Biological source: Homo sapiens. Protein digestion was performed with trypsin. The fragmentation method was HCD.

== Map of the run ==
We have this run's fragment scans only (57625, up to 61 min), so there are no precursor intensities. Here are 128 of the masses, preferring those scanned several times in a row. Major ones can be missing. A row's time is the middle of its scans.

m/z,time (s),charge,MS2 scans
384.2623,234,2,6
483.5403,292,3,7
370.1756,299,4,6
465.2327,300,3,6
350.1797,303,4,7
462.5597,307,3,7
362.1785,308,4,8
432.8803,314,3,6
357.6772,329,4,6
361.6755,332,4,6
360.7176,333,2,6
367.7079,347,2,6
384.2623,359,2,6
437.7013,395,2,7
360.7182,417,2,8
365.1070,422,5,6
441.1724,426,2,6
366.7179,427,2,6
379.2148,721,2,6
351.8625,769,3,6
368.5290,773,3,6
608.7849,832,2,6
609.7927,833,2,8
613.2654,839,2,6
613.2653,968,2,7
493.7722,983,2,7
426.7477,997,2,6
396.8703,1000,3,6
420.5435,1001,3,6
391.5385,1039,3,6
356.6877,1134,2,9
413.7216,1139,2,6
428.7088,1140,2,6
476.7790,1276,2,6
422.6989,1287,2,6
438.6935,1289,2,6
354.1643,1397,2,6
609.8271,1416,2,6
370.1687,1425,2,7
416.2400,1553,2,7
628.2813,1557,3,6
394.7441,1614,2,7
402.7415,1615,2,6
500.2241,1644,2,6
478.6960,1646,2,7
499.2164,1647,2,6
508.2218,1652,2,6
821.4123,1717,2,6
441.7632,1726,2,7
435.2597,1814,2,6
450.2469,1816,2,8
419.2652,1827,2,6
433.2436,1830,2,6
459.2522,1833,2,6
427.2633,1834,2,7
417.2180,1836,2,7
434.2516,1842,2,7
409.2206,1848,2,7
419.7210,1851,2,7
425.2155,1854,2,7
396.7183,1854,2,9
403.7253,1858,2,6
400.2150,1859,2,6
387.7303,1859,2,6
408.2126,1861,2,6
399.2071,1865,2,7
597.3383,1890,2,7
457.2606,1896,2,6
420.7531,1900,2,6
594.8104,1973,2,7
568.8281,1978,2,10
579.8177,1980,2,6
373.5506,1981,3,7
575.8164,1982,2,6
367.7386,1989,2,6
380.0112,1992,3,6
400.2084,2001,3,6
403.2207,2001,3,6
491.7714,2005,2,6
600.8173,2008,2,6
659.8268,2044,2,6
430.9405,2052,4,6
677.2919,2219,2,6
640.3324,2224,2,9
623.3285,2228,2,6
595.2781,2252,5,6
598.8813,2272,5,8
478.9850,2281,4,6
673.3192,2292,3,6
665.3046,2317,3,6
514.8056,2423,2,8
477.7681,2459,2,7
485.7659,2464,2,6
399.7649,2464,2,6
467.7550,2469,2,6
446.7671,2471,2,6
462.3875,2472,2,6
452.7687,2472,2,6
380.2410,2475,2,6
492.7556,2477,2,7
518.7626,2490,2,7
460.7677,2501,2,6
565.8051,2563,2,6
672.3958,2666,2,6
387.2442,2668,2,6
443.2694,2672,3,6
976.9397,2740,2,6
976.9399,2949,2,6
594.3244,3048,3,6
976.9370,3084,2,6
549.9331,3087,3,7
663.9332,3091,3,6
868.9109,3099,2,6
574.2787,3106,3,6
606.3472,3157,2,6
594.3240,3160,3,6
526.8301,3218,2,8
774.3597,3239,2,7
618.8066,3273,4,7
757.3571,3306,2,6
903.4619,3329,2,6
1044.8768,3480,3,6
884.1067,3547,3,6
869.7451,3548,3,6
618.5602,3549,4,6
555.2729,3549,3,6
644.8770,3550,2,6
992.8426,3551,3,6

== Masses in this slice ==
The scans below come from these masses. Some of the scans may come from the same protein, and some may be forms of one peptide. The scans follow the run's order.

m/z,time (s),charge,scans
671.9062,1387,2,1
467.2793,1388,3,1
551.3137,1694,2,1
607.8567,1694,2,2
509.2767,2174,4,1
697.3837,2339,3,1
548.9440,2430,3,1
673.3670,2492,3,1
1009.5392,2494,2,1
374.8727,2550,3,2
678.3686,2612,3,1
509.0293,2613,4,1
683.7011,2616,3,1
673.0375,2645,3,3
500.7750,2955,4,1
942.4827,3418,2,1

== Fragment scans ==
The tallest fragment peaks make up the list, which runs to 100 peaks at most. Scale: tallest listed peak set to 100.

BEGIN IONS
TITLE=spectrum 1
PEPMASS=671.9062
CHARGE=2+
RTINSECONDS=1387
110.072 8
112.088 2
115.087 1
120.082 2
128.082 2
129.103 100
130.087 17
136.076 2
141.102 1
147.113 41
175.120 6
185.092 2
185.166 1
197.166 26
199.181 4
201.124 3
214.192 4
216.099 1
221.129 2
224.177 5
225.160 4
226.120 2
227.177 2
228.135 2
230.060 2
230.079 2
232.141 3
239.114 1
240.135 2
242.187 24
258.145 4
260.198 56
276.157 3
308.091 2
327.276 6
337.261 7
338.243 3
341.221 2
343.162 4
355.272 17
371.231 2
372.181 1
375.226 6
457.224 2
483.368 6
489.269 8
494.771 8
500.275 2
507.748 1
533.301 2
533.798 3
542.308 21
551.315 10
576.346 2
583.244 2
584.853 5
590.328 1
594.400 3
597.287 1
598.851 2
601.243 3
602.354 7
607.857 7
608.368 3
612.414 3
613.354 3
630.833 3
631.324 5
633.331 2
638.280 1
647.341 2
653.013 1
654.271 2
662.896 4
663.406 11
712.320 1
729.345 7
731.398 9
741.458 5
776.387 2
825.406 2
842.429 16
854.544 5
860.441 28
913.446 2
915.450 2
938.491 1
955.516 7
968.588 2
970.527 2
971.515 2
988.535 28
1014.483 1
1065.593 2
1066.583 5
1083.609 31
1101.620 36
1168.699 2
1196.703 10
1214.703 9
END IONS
Top candidate: KIIKEEINDIK
Confidence: 0.99
Protein: Cyclic GMP-AMP synthase (CGAS, Q8N884)
Peak identities: 129.103 (y1-H2O+), 260.198 (y2+), 147.113 (y1+), 1101.620 (y9+), 1083.609 (b9+), 988.535 (y8+), 860.441 (y7+), 242.187 (b2+), 542.308 (b9++), 130.087 (y1-NH3+), 355.272 (b3+), 842.429 (y7-H2O+), 551.315 (y9++), 1196.703 (b10+), 731.398 (y6+), 1214.703 (y10+), 489.269 (y4+), 494.771 (y8++), 602.354 (y5+), 607.857 (y10++), 337.261 (b3-H2O+), 327.276 (a3+), 483.368 (b4+), 375.226 (y3+), 1066.583 (b9-NH3+), 224.177 (b2-H2O+), 854.544 (b7+), 741.458 (b6+), 225.160 (b2-NH3+), 662.896 (precursor-H2O++), 343.162 (internal IND), 258.145 (internal KE), 214.192 (a2+), 199.181 (internal II-CO), 533.798 (b9-NH3++), 594.400 (b5-H2O+), 338.243 (b3-NH3+), 612.414 (b5+), 500.275 (internal IKEE), 240.135 (internal KE-H2O), 968.588 (b8+), 598.851 (b10++), 970.527 (y8-H2O+), 971.515 (y8-NH3+), 1065.593 (b9-H2O+), 227.177 (internal II), 228.135 (internal IN), 371.231 (b6++), 230.079 (internal ND), 1168.699 (a10+), 533.301 (b9-H2O++), 372.181 (internal EEI)

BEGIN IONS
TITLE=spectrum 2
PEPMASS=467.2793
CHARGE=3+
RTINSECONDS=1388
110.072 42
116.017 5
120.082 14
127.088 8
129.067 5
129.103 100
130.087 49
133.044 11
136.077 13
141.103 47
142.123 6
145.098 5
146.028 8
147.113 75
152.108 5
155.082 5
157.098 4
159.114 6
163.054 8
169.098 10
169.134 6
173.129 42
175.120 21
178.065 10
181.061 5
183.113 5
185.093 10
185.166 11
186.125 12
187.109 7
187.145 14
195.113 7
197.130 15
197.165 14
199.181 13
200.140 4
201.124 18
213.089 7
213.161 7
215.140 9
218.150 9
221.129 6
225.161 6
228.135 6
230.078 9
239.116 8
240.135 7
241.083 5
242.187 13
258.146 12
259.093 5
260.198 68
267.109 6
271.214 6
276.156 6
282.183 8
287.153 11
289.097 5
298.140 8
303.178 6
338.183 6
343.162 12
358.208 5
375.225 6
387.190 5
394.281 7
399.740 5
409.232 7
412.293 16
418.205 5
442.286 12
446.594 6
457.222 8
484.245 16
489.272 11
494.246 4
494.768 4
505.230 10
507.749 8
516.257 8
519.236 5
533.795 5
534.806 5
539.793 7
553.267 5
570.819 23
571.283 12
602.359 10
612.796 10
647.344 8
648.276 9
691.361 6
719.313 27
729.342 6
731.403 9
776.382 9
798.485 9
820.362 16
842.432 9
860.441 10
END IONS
Compared with scan 1, the neutral mass is about 57.02 Da heavier. The peaks in common include scan 1's y1+, y2+, y3+, y4+, y5+, y6+, y7+ and y8++. Shifted by that mass, divided by the ion's charge: scan 1's b3+ to 412.293, b6+ to 798.485, b6++ to 399.740, b9++ to 570.819.
Top candidate: K(cam)IIKEEINDIK
Confidence: 0.55
Also possible: (cam)-KIIKEEINDIK - 0.20
Protein: Cyclic GMP-AMP synthase (CGAS, Q8N884), if the peptide is right
Peak identities under the best match: 129.103 (y1-H2O+), 147.113 (y1+), 260.198 (y2+), 130.087 (y1-NH3+), 141.103 (b2-H2O++), 570.819 (b9++), 412.293 (b3+), 242.187 (y2-H2O+), 343.162 (internal IND), 489.272 (y4+), 602.359 (y5+), 860.441 (y7+), 731.403 (y6+), 842.432 (y7-H2O+), 798.485 (b6+), 282.183 (b2-NH3+), 394.281 (b3-H2O+), 375.225 (y3+), 271.214 (a2+), 387.190 (internal KEE), 399.740 (b6++), 494.768 (y8++)

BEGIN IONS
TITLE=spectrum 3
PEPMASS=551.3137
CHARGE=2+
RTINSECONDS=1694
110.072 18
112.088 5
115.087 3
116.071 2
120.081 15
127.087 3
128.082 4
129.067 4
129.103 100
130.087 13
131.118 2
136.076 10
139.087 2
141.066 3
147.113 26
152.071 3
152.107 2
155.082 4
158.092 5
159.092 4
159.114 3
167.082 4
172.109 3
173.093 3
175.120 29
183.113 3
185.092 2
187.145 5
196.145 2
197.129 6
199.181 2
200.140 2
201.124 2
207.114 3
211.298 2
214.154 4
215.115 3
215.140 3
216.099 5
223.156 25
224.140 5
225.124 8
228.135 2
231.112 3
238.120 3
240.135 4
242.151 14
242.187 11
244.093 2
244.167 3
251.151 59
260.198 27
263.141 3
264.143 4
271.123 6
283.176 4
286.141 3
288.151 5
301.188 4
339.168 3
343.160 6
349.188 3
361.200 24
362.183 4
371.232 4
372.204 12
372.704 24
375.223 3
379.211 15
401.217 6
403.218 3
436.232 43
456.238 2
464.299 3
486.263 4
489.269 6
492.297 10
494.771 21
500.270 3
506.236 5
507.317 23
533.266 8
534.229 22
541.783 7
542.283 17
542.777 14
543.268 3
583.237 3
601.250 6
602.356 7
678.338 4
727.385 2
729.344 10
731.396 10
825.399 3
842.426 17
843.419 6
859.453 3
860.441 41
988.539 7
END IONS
Relative to scan 1, this peptide measures about 241.18 Da lighter. Recurring here: scan 1's y2+, y3+, y4+, y5+, y6+, y7+, y8+ and y8++. Moved by the same mass: scan 1's b4+ to 242.187 (b2+ here), b5+ to 371.232 (b3+ here), b6+ to 500.270 (b4+ here), b9+ to 842.426 (b7+ here).
Top candidate: IKEEINDIK
Confidence: 0.99
Protein: Cyclic GMP-AMP synthase (CGAS, Q8N884)
Peak identities: 129.103 (y1-H2O+), 860.441 (y7+), 260.198 (y2+), 147.113 (y1+), 494.771 (y8++), 842.426 (b7+), 130.087 (y1-NH3+), 242.187 (b2+), 731.396 (y6+), 602.356 (y5+), 988.539 (y8+), 843.419 (y7-NH3+), 343.160 (internal IND), 489.269 (y4+), 486.263 (y8-NH3++), 371.232 (b3+), 825.399 (b7-NH3+), 375.223 (y3+), 500.270 (b4+)

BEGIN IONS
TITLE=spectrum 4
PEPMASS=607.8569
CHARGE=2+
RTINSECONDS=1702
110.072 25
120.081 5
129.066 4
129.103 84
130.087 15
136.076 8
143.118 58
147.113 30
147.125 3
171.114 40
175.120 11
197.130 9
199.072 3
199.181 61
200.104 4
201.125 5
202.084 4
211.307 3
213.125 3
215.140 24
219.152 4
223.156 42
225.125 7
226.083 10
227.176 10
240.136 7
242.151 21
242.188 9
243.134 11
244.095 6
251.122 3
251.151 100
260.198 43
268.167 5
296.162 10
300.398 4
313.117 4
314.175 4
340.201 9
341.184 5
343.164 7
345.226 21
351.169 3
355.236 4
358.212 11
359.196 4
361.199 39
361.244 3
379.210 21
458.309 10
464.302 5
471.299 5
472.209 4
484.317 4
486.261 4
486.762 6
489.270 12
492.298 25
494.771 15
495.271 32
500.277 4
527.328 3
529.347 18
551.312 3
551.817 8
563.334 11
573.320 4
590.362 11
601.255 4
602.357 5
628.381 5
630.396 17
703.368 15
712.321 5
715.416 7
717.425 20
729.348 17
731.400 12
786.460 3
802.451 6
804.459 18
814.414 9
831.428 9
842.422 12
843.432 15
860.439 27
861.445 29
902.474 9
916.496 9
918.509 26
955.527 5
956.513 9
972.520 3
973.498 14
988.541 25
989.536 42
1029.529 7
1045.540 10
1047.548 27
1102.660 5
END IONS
Compared with scan 3, the neutral mass is about 113.09 Da heavier. Shared peaks include scan 3's y1+, y2+, y4+, y5+, y6+, y7+, y8+ and y8++. Shifted by that mass: scan 3's b3+ to 484.317 (b4+ here), b7+ to 955.527 (b8+ here).
Top candidate: IIKEEINDIK
Confidence: 0.99
Protein: Cyclic GMP-AMP synthase (CGAS, Q8N884)
Peak identities: 129.103 (y1-H2O+), 199.181 (a2+), 260.198 (y2+), 147.113 (y1+), 861.445 (y7+ M+1), 860.439 (y7+), 988.541 (y8+), 494.771 (y8++), 130.087 (y1-NH3+), 731.400 (y6+), 842.422 (y7-H2O+), 489.270 (y4+), 227.176 (b2+), 242.188 (y2-H2O+), 602.357 (y5+), 955.527 (b8+), 486.261 (y8-NH3++), 484.317 (b4+), 551.312 (y9++)

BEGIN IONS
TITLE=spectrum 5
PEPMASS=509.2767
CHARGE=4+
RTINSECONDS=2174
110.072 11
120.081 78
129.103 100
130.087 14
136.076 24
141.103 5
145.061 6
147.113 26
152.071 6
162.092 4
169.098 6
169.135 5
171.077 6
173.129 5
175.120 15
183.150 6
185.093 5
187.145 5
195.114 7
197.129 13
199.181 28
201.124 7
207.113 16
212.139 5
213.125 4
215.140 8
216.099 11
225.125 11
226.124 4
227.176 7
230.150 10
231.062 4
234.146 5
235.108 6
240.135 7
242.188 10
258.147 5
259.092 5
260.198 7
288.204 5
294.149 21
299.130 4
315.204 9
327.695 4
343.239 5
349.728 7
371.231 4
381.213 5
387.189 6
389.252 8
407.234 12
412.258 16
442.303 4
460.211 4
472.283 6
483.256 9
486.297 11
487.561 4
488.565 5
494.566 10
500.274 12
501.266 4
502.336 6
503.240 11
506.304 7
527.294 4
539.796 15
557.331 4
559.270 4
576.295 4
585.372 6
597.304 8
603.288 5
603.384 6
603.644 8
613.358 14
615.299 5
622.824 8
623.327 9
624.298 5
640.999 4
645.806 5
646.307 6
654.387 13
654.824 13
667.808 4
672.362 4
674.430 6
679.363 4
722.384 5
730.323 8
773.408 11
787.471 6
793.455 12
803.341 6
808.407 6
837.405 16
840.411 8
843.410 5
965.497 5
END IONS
Top candidate: IIKEEIN(deam)DIKDTDVIM(ox)K
Confidence: 0.98
Protein: Cyclic GMP-AMP synthase (CGAS, Q8N884)
Peak identities: 129.103 (y1-H2O+), 199.181 (a2+), 147.113 (y1+), 294.149 (y2+), 837.405 (y7+), 539.796 (y9++), 613.358 (b5+), 130.087 (y1-NH3+), 654.824 (y11++), 500.274 (internal IKEE), 407.234 (y3+), 773.408 (y7-CH4SO+), 230.150 (y2-CH4SO+), 483.256 (y8++), 623.327 (y11-CH4SO++ M+1), 840.411 (y14++), 622.824 (y11-CH4SO++), 597.304 (y10++), 227.176 (b2+), 506.304 (y4+), 387.189 (internal KEE), 646.307 (y11-NH3++), 808.407 (y14-CH4SO++), 234.146 (b4-NH3++), 722.384 (y6+), 169.135 (b3-H2O++), 965.497 (y8+), 557.331 (y5-CH4SO+), 442.303 (y4-CH4SO+), 371.231 (internal IKE), 640.999 (y16+++)

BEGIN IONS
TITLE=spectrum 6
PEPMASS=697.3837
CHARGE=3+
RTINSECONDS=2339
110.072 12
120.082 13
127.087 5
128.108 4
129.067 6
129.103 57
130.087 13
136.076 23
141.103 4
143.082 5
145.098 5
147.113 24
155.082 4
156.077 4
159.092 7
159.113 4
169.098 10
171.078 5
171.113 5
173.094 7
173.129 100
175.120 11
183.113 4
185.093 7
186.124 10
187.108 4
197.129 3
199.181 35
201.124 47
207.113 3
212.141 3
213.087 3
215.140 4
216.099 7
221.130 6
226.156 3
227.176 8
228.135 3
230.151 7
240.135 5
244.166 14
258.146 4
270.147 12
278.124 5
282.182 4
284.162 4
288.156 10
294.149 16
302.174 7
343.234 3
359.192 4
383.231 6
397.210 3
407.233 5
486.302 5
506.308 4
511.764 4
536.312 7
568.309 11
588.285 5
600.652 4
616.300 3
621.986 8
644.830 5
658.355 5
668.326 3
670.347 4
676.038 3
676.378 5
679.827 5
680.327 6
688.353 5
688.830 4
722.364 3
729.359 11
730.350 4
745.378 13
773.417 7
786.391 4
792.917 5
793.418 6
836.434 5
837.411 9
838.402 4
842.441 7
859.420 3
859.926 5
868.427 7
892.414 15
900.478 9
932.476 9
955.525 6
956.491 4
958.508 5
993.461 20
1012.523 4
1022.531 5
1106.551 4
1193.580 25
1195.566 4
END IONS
Top candidate: IIKEEINDIK(cam)DTDVIM(ox)K
Confidence: 0.40
Protein: Cyclic GMP-AMP synthase (CGAS, Q8N884), if the peptide is right
Peak identities: 129.103 (y1-H2O+), 199.181 (a2+), 147.113 (y1+), 294.149 (y2+), 130.087 (y1-NH3+), 568.309 (y9++), 837.411 (y7+), 900.478 (y15-CH4SO++), 932.476 (y15++), 621.986 (y15+++), 227.176 (b2+), 230.151 (y2-CH4SO+), 536.312 (y9-CH4SO++), 868.427 (y14++), 842.441 (b14++), 955.525 (b8+), 793.418 (b13++ M+1), 1022.531 (y8+), 676.378 (precursor-CH4SO+++ M+1), 407.233 (y3+), 859.926 (y14-NH3++), 836.434 (y14-CH4SO++), 792.917 (b13++), 506.308 (y4+), 511.764 (y8++), 722.364 (y6+), 343.234 (y3-CH4SO+), 859.420 (y14-H2O++), 676.038 (precursor-CH4SO+++)

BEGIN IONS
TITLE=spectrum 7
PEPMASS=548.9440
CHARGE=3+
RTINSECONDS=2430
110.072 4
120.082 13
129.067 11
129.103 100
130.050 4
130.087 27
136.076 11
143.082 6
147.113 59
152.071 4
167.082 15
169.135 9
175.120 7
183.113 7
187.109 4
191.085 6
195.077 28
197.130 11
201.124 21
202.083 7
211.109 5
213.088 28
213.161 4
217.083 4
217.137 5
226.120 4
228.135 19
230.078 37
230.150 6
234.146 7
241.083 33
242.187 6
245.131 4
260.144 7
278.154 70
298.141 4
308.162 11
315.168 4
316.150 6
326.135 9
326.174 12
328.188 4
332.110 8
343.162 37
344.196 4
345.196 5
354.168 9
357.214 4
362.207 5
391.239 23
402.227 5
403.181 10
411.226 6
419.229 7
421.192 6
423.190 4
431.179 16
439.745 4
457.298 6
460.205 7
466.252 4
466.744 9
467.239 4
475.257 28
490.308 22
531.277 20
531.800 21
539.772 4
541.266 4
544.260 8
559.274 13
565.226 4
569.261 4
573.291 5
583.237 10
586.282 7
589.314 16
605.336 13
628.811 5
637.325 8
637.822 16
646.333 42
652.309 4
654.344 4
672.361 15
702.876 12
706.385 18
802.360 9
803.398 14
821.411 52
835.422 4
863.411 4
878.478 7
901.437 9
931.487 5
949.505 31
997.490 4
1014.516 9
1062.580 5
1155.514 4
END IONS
Top candidate: EE(-h2o)INDIKDTDVIMK
Confidence: 0.50
Also possible: E(-h2o)EINDIKDTDVIMK - 0.40
Protein: Cyclic GMP-AMP synthase (CGAS, Q8N884)
Peak identities under the best match: 129.103 (y1-H2O+), 278.154 (y2+), 147.113 (y1+), 821.411 (y7+), 646.333 (y11++), 230.078 (internal ND), 343.162 (internal IND), 241.083 (b2+), 949.505 (y8+), 475.257 (y8++), 213.088 (a2+), 130.087 (y1-NH3+), 391.239 (y3+), 490.308 (y4+), 531.800 (y9++), 228.135 (internal IN), 706.385 (y6+), 431.179 (internal DTDV), 589.314 (y10++), 637.822 (y11-NH3++), 803.398 (y7-H2O+), 605.336 (y5+), 326.174 (a3+), 702.876 (y12++), 583.237 (b5+), 354.168 (b3+), 466.744 (y8-NH3++), 637.325 (y11-H2O++), 332.110 (internal DTD), 260.144 (y2-H2O+), 460.205 (internal KDTD), 202.083 (internal ND-CO), 316.150 (internal TDV), 242.187 (internal IK), 217.137 (internal IM-CO), 931.487 (y8-H2O+), 245.131 (internal IM), 298.141 (internal TDV-H2O), 213.161 (internal VI), 357.214 (internal DIK), 565.226 (b5-H2O+), 1155.514 (b10+), 569.261 (b10-H2O++), 328.188 (internal DVI), 466.252 (y8-H2O++), 217.083 (internal DT)

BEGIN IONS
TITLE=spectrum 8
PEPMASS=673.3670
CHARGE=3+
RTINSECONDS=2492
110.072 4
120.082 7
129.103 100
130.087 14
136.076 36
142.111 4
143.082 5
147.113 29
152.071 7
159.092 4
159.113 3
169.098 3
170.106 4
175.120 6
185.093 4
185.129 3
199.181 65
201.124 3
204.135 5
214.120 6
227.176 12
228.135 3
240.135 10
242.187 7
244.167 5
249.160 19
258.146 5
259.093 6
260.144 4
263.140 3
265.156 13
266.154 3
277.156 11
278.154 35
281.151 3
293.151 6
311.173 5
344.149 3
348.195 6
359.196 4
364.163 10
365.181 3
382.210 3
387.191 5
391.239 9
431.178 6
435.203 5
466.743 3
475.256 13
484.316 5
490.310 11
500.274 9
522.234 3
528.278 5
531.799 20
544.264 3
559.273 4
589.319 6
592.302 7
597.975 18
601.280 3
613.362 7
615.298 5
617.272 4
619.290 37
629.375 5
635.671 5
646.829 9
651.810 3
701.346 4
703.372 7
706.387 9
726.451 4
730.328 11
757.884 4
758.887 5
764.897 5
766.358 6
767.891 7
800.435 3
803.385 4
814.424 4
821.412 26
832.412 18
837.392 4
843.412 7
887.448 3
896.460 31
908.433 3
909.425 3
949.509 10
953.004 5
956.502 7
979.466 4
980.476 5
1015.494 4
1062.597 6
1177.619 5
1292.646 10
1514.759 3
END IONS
Relative to scan 5, the neutral mass is about 16.00 Da lighter. Shared peaks include scan 5's b2+, b5+ and y1+. Moved by the same mass: scan 5's y2+ to 278.154, y3+ to 391.239, y4+ to 490.310, y6+ to 706.387, y7+ to 821.412.
Top candidate: IIKEEIN(deam)DIKDTDVIMK
Confidence: 0.99
Protein: Cyclic GMP-AMP synthase (CGAS, Q8N884)
Peak identities: 129.103 (y1-H2O+), 199.181 (a2+), 278.154 (y2+), 896.460 (y15++), 147.113 (y1+), 821.412 (y7+), 531.799 (y9++), 832.412 (y14++), 597.975 (y15+++), 130.087 (y1-NH3+), 475.256 (y8++), 227.176 (b2+), 490.310 (y4+), 949.509 (y8+), 1292.646 (y11+), 240.135 (internal KE-H2O), 646.829 (y11++), 391.239 (y3+), 500.274 (internal IKEE), 706.387 (y6+), 242.187 (internal IK), 956.502 (b8+), 613.362 (b5+), 703.372 (y12++), 767.891 (y13++), 1062.597 (y9+), 431.178 (internal DTDV), 259.093 (internal EE), 589.319 (y10++), 758.887 (y13-H2O++), 484.316 (b4+), 258.146 (internal KE), 387.191 (internal KEE), 1177.619 (y10+), 764.897 (b13++), 953.004 (y16++), 635.671 (y16+++), 260.144 (y2-H2O+), 814.424 (b14++), 726.451 (b6+), 887.448 (y15-H2O++), 344.149 (internal IN(deam)D), 466.743 (y8-NH3++)

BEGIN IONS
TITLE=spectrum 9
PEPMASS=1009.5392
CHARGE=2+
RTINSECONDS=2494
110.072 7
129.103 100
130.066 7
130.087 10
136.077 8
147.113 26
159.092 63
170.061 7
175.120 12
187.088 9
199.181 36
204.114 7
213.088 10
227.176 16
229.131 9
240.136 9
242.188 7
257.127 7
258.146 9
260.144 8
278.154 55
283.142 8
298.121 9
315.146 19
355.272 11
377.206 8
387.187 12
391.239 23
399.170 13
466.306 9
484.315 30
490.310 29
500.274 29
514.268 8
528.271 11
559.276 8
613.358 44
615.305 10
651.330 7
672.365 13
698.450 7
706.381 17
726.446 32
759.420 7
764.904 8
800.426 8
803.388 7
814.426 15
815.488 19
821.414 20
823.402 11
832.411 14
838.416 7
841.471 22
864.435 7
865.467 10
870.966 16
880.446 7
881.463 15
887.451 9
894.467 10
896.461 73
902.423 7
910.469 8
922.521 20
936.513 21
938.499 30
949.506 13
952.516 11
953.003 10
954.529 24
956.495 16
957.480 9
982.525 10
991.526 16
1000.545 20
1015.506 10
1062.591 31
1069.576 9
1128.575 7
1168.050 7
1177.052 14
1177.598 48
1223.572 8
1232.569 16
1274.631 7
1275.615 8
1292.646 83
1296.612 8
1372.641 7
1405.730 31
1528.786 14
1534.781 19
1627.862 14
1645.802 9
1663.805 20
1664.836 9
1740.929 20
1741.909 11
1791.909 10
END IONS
Same neutral mass as scan 8, at another charge and at about the same time. Shared peaks include that scan's y6+, y7+, y8+, y9+, y11+, y14++, y15++ and y16++.
Top candidate: IIKEEIN(deam)DIKDTDVIMK
Confidence: 0.99
Protein: Cyclic GMP-AMP synthase (CGAS, Q8N884)
Peak identities: 129.103 (y1-H2O+), 1292.646 (y11+), 896.461 (y15++), 278.154 (y2+), 613.358 (b5+), 199.181 (a2+), 726.446 (b6+), 1062.591 (y9+), 1405.730 (y12+), 938.499 (b8-H2O+), 484.315 (b4+), 500.274 (internal IKEE), 490.310 (y4+), 147.113 (y1+), 391.239 (y3+), 841.471 (b7+), 821.414 (y7+), 1663.805 (y14+), 1740.929 (b15+), 1000.545 (precursor-H2O++), 1534.781 (y13+), 706.381 (y6+), 227.176 (b2+), 956.495 (b8+), 870.966 (b15++), 814.426 (b14++), 1627.862 (b14+), 1528.786 (b13+), 832.411 (y14++), 949.506 (y8+), 387.187 (internal KEE), 355.272 (b3+), 823.402 (y14-H2O++), 1791.909 (y15+), 130.087 (y1-NH3+), 953.003 (y16++), 240.136 (internal KE-H2O), 466.306 (b4-H2O+), 887.451 (y15-H2O++), 1069.576 (b9+), 1645.802 (y14-H2O+), 258.146 (internal KE), 764.904 (b13++), 1275.615 (y11-NH3+), 260.144 (y2-H2O+), 242.188 (internal IK), 698.450 (a6+), 803.388 (y7-H2O+), 1274.631 (y11-H2O+)

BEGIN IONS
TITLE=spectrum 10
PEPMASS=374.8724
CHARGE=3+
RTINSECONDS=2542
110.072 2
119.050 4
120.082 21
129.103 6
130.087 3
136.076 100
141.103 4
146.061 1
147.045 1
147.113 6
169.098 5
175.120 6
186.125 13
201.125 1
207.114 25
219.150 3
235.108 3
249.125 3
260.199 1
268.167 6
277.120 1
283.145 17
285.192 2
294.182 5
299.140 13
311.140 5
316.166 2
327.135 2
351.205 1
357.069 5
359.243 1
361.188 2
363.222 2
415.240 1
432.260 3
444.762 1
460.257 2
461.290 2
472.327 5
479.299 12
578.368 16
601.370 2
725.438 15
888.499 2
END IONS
Top candidate: AYYFVK(cam)FK
Confidence: 0.75
Protein: Cyclic GMP-AMP synthase (CGAS, Q8N884), if the peptide is right
Peak identities: 136.076 (immonium Y), 207.114 (a2+), 120.082 (immonium F), 283.145 (internal YF-CO), 578.368 (y4+), 725.438 (y5+), 299.140 (internal YY-CO), 479.299 (y3+), 129.103 (y1-H2O+), 147.113 (y1+), 294.182 (y2+), 311.140 (internal YF), 130.087 (y1-NH3+), 235.108 (b2+), 432.260 (internal FVK(cam)), 327.135 (internal YY), 888.499 (y6+), 285.192 (internal VK(cam)), 363.222 (y5++), 461.290 (y3-H2O+)

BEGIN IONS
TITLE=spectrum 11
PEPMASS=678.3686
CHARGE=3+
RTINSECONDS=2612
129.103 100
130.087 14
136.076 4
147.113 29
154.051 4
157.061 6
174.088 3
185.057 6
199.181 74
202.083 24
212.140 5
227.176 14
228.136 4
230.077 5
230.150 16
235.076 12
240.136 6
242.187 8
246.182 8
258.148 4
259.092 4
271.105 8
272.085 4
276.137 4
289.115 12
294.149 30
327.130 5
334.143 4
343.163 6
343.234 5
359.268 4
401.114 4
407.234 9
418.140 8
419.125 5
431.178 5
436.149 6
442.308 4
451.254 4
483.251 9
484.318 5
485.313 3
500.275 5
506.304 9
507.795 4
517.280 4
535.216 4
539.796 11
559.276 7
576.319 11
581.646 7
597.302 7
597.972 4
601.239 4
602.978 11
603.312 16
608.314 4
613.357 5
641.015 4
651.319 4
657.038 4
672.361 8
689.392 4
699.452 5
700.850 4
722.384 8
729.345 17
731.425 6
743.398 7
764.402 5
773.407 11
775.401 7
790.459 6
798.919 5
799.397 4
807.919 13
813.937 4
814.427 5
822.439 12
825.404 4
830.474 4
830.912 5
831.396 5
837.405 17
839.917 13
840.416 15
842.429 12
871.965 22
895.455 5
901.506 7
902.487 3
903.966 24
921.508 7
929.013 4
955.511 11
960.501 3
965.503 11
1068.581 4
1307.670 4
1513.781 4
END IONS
Compared with scan 5, the neutral mass is about 0.99 Da lighter. The peaks in common include scan 5's y3+, y4+, y6+, y7+, y8+, y8++, y9++ and y10++. Moved by the same mass, divided by the ion's charge: that scan's y14++ to 839.917.
Top candidate: IIKEEINDIKDTDVIM(ox)K
Confidence: 0.99
Protein: Cyclic GMP-AMP synthase (CGAS, Q8N884)
Peak identities: 129.103 (y1-H2O+), 199.181 (a2+), 294.149 (y2+), 147.113 (y1+), 903.966 (y15++), 871.965 (y15-CH4SO++), 837.405 (y7+), 230.150 (y2-CH4SO+), 603.312 (y5-H2O+), 840.416 (y14++ M+1), 130.087 (y1-NH3+), 227.176 (b2+), 839.917 (y14++), 807.919 (y14-CH4SO++), 602.978 (y15+++), 773.407 (y7-CH4SO+), 955.511 (b8+), 539.796 (y9++), 965.503 (y8+), 506.304 (y4+), 407.234 (y3+), 483.251 (y8++), 672.361 (precursor-H2O+++), 722.384 (y6+), 901.506 (y8-CH4SO+), 775.401 (y13++), 743.398 (y13-CH4SO++), 597.302 (y10++), 343.163 (internal IND), 613.357 (b5+), 500.275 (internal IKEE), 830.912 (y14-H2O++), 431.178 (internal DTDV), 895.455 (y15-NH3++), 764.402 (b13++), 831.396 (y14-NH3++), 343.234 (y3-CH4SO+), 484.318 (b4+), 507.795 (y9-CH4SO++), 813.937 (b14++), 276.137 (y2-H2O+), 657.038 (precursor-CH4SO+++), 451.254 (y8-CH4SO++), 1307.670 (y11+), 960.501 (y16++)

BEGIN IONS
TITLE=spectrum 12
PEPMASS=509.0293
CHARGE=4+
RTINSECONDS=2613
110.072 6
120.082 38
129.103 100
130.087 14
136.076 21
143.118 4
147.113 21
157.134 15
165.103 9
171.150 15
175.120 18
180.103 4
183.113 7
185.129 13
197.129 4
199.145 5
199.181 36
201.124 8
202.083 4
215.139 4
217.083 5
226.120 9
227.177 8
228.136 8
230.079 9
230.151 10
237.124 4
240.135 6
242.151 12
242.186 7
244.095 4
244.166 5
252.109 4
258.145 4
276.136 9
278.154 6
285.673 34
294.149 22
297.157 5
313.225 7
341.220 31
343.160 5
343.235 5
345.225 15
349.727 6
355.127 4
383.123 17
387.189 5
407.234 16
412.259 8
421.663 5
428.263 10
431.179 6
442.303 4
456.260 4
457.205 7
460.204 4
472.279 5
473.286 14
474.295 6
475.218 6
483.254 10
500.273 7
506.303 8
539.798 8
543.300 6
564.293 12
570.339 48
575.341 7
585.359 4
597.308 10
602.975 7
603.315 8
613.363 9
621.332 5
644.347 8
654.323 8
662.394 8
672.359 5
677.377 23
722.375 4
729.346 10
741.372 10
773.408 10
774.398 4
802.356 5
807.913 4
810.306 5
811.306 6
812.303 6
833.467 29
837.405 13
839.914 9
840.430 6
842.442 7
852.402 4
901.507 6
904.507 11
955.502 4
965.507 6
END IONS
Same neutral mass as scan 11, at another charge and at about the same time. Recurring here: scan 11's y6+, y7+, y8+, y8++, y9++, y10++, y14++ and y15+++.
Top candidate: IIKEEINDIKDTDVIM(ox)K
Confidence: 0.99
Protein: Cyclic GMP-AMP synthase (CGAS, Q8N884)
Peak identities: 129.103 (y1-H2O+), 199.181 (a2+), 294.149 (y2+), 147.113 (y1+), 407.234 (y3+), 130.087 (y1-NH3+), 837.405 (y7+), 230.151 (y2-CH4SO+), 483.254 (y8++), 597.308 (y10++), 773.408 (y7-CH4SO+), 613.363 (b5+), 276.136 (y2-H2O+), 839.914 (y14++), 227.177 (b2+), 603.315 (y5-H2O+), 539.798 (y9++), 506.303 (y4+), 654.323 (y11++), 500.273 (internal IKEE), 602.975 (y15+++), 965.507 (y8+), 431.179 (internal DTDV), 901.507 (y8-CH4SO+), 387.189 (internal KEE), 343.160 (internal IND), 621.332 (y5+), 343.235 (y3-CH4SO+), 807.913 (y14-CH4SO++), 722.375 (y6+), 585.359 (a5+), 442.303 (y4-CH4SO+), 955.502 (b8+), 460.204 (internal KDTD)

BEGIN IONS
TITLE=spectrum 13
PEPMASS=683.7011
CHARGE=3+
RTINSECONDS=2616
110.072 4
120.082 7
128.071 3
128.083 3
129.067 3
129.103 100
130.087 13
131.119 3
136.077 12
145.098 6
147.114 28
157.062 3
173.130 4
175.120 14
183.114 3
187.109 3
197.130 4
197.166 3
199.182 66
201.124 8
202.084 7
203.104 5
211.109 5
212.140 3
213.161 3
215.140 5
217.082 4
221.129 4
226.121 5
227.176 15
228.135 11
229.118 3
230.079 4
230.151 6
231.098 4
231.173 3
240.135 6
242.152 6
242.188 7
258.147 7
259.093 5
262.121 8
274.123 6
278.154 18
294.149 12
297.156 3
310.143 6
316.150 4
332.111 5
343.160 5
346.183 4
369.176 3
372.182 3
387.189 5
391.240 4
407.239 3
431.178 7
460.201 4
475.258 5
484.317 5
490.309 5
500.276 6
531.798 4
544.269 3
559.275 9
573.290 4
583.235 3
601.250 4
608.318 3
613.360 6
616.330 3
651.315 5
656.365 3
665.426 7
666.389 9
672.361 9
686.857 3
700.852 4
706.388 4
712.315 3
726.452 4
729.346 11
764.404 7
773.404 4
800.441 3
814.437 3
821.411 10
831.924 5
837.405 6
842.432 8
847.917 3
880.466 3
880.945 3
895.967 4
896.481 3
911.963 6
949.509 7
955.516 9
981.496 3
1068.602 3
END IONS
Top candidate: unknown

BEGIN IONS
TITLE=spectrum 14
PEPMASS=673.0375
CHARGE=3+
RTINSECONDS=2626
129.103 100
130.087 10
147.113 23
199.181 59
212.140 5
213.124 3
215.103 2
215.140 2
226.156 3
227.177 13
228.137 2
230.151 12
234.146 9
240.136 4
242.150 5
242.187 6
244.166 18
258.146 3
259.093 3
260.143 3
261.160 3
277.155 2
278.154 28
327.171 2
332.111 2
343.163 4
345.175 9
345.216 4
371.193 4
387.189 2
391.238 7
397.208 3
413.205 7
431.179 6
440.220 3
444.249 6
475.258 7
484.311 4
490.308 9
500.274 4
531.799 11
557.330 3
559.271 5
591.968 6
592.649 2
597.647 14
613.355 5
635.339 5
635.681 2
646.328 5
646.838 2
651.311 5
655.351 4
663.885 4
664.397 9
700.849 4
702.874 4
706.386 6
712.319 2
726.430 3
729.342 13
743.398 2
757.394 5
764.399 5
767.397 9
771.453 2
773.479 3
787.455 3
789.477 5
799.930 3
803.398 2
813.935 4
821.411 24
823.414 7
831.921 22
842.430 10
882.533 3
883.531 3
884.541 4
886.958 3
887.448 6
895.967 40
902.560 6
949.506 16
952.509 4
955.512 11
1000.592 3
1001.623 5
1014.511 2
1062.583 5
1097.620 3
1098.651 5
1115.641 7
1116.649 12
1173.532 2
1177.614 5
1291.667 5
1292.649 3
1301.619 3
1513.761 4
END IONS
Relative to scan 9, the neutral mass is about 0.97 Da lighter. The peaks in common include scan 9's y1+, y2+, y3+, y4+, y6+, y7+, y8+ and y9+. Moved by the same mass, divided by the ion's charge: scan 9's b8+ to 955.512, b13++ to 764.399, b14++ to 813.935, y11+ to 1291.667, y14++ to 831.921.
Top candidate: IIKEEINDIKDTDVIMK
Confidence: 0.99
Protein: Cyclic GMP-AMP synthase (CGAS, Q8N884)
Peak identities: 129.103 (y1-H2O+), 199.181 (a2+), 895.967 (y15++), 278.154 (y2+), 821.411 (y7+), 147.113 (y1+), 831.921 (y14++), 949.506 (y8+), 597.647 (y15+++), 227.177 (b2+), 230.151 (internal KE-CO), 531.799 (y9++), 955.512 (b8+), 130.087 (y1-NH3+), 345.175 (internal KDT), 234.146 (b4-NH3++), 490.308 (y4+), 767.397 (y13++), 391.238 (y3+), 475.258 (y8++), 823.414 (y14-NH3++), 706.386 (y6+), 242.187 (internal IK), 431.179 (internal DTDV), 887.448 (y15-NH3++), 613.355 (b5+), 764.399 (b13++), 1291.667 (y11+), 646.328 (y11++), 1062.583 (y9+), 1177.614 (y10+), 635.339 (y16+++), 702.874 (y12++), 240.136 (internal KE-H2O), 813.935 (b14++), 952.509 (y16++), 484.311 (b4+), 500.274 (internal IKEE), 343.163 (internal IND), 260.143 (y2-H2O+), 258.146 (internal KE), 259.093 (internal EE), 886.958 (y15-H2O++), 387.189 (internal KEE), 215.103 (internal DV), 803.398 (y7-H2O+), 332.111 (internal DTD), 228.137 (internal IN)

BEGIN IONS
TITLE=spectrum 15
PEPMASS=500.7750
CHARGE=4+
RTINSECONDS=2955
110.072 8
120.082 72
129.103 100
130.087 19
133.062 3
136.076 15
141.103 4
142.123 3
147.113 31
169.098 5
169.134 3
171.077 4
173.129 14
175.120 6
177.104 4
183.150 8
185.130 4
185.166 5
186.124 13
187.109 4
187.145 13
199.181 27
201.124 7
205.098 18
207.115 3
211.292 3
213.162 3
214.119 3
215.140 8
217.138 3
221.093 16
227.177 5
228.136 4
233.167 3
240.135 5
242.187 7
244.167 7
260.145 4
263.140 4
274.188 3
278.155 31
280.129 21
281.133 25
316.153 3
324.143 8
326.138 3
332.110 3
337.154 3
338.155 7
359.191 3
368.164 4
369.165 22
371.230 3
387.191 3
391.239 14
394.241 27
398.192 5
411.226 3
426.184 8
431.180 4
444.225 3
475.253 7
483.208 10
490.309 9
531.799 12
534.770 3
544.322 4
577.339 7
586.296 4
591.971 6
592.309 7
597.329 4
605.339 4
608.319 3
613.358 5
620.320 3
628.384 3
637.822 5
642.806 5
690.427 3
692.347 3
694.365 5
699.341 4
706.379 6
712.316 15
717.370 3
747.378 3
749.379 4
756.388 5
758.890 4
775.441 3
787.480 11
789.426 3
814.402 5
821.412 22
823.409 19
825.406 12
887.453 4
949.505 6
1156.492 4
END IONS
Relative to scan 14, this peptide measures about 17.02 Da lighter. Shared peaks include that scan's y2+, y3+, y4+, y6+, y7+, y8+, y8++ and y9++. Shifted by that mass, divided by the ion's charge: that scan's y11++ to 637.822, y12++ to 694.365, y13++ to 758.890, y14++ to 823.409, y15++ to 887.453.
Top candidate: IIKEEIN(-nh3)DIKDTDVIMK
Confidence: 0.75
Protein: Cyclic GMP-AMP synthase (CGAS, Q8N884), if the peptide is right
Peak identities: 129.103 (y1-H2O+), 278.155 (y2+), 147.113 (y1+), 199.181 (a2+), 821.412 (y7+), 823.409 (y14++), 130.087 (y1-NH3+), 391.239 (y3+), 531.799 (y9++), 490.309 (y4+), 592.309 (y15+++ M+1), 475.253 (y8++), 706.379 (y6+), 591.971 (y15+++), 949.505 (y8+), 814.402 (y14-H2O++), 227.177 (b2+), 613.358 (b5+), 637.822 (y11++), 694.365 (y12++), 431.180 (internal DTDV), 887.453 (y15++), 605.339 (y5+), 260.145 (y2-H2O+), 758.890 (y13++), 371.230 (internal IKE), 332.110 (internal DTD), 326.138 (internal IN(-nh3)D), 169.134 (b3-H2O++), 316.153 (internal TDV), 747.378 (b13-NH3++), 387.191 (internal KEE)

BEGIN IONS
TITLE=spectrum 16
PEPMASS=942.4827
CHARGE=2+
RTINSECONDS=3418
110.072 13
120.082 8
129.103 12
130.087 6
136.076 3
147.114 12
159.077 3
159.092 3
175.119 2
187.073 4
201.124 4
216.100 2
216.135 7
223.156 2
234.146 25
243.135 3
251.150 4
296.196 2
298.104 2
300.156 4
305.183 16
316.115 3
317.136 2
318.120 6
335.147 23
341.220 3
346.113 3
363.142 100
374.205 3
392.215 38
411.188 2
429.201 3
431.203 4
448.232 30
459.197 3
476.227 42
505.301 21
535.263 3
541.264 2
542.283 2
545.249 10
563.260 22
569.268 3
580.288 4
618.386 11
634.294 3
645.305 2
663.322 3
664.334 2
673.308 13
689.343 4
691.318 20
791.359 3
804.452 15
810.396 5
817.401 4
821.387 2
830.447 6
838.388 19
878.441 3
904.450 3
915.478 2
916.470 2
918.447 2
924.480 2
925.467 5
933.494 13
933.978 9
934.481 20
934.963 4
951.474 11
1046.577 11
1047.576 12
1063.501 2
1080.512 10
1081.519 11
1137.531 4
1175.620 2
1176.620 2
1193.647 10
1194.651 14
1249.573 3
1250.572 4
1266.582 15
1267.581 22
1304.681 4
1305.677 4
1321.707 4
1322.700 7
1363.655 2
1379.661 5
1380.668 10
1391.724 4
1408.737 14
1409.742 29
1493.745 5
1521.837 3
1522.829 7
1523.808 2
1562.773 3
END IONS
Top candidate: ENPLSQFLEGEILSASK with a sodium ion in place of a proton (+21.982 Da); the site is not settled
Confidence: 0.90
Protein: Cyclic GMP-AMP synthase (CGAS, Q8N884)
Peak identities: 392.215 (y4+), 234.146 (y2+), 1267.581 (b11+ M+1), 505.301 (y5+), 305.183 (y3+), 804.452 (y8+), 1266.582 (b11+), 1408.737 (y13+), 1194.651 (y11+ M+1), 933.494 (y9+), 129.103 (y1-H2O+), 1047.576 (y10+ M+1), 147.114 (y1+), 1081.519 (b9+ M+1), 1046.577 (y10+), 618.386 (y6+), 1193.647 (y11+), 1080.512 (b9+), 120.082 (immonium F), 216.135 (y2-H2O+), 130.087 (y1-NH3+), 1379.661 (b12+), 1305.677 (y12-NH3+ M+1), 1304.681 (y12-NH3+), 1391.724 (y13-NH3+), 300.156 (internal LEG), 1321.707 (y12+), 1137.531 (b10+), 374.205 (y4-H2O+), 316.115 (internal EGE), 429.201 (internal LEGE), 1521.837 (y14+), 915.478 (y9-H2O+), 916.470 (y9-NH3+), 1176.620 (y11-NH3+), 298.104 (internal EGE-H2O)

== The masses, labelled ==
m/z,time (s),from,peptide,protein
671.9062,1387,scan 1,KIIKEEINDIK,CGAS
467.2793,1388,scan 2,K(cam)IIKEEINDIK (uncertain),"CGAS, if the peptide is right"
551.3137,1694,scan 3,IKEEINDIK,CGAS
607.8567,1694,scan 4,IIKEEINDIK,CGAS
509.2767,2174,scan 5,IIKEEIN(deam)DIKDTDVIM(ox)K,CGAS
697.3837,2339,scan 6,IIKEEINDIK(cam)DTDVIM(ox)K (only a guess),"CGAS, if the peptide is right"
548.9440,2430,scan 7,EE(-h2o)INDIKDTDVIMK (site uncertain),CGAS
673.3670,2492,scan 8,IIKEEIN(deam)DIKDTDVIMK,CGAS
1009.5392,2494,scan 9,IIKEEIN(deam)DIKDTDVIMK,CGAS
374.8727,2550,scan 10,AYYFVK(cam)FK (uncertain),"CGAS, if the peptide is right"
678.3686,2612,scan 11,IIKEEINDIKDTDVIM(ox)K,CGAS
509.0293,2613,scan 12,IIKEEINDIKDTDVIM(ox)K,CGAS
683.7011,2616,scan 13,unlabelled,-
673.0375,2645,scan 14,IIKEEINDIKDTDVIMK,CGAS
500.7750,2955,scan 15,IIKEEIN(-nh3)DIKDTDVIMK (uncertain),"CGAS, if the peptide is right"
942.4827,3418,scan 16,"ENPLSQFLEGEILSASK, carrying a sodium ion in place of a proton (+21.982 Da) at an undetermined site",CGAS

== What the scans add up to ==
- Scans 1, 3, 4, 5, 7, 8, 9, 11, 12, 14 and 16: 6 peptides of Cyclic GMP-AMP synthase (CGAS, Q8N884). These scans cover residues 259-275 and 282-299 of its 522 residues. Scans 2, 6, 10 and 15 may belong here too.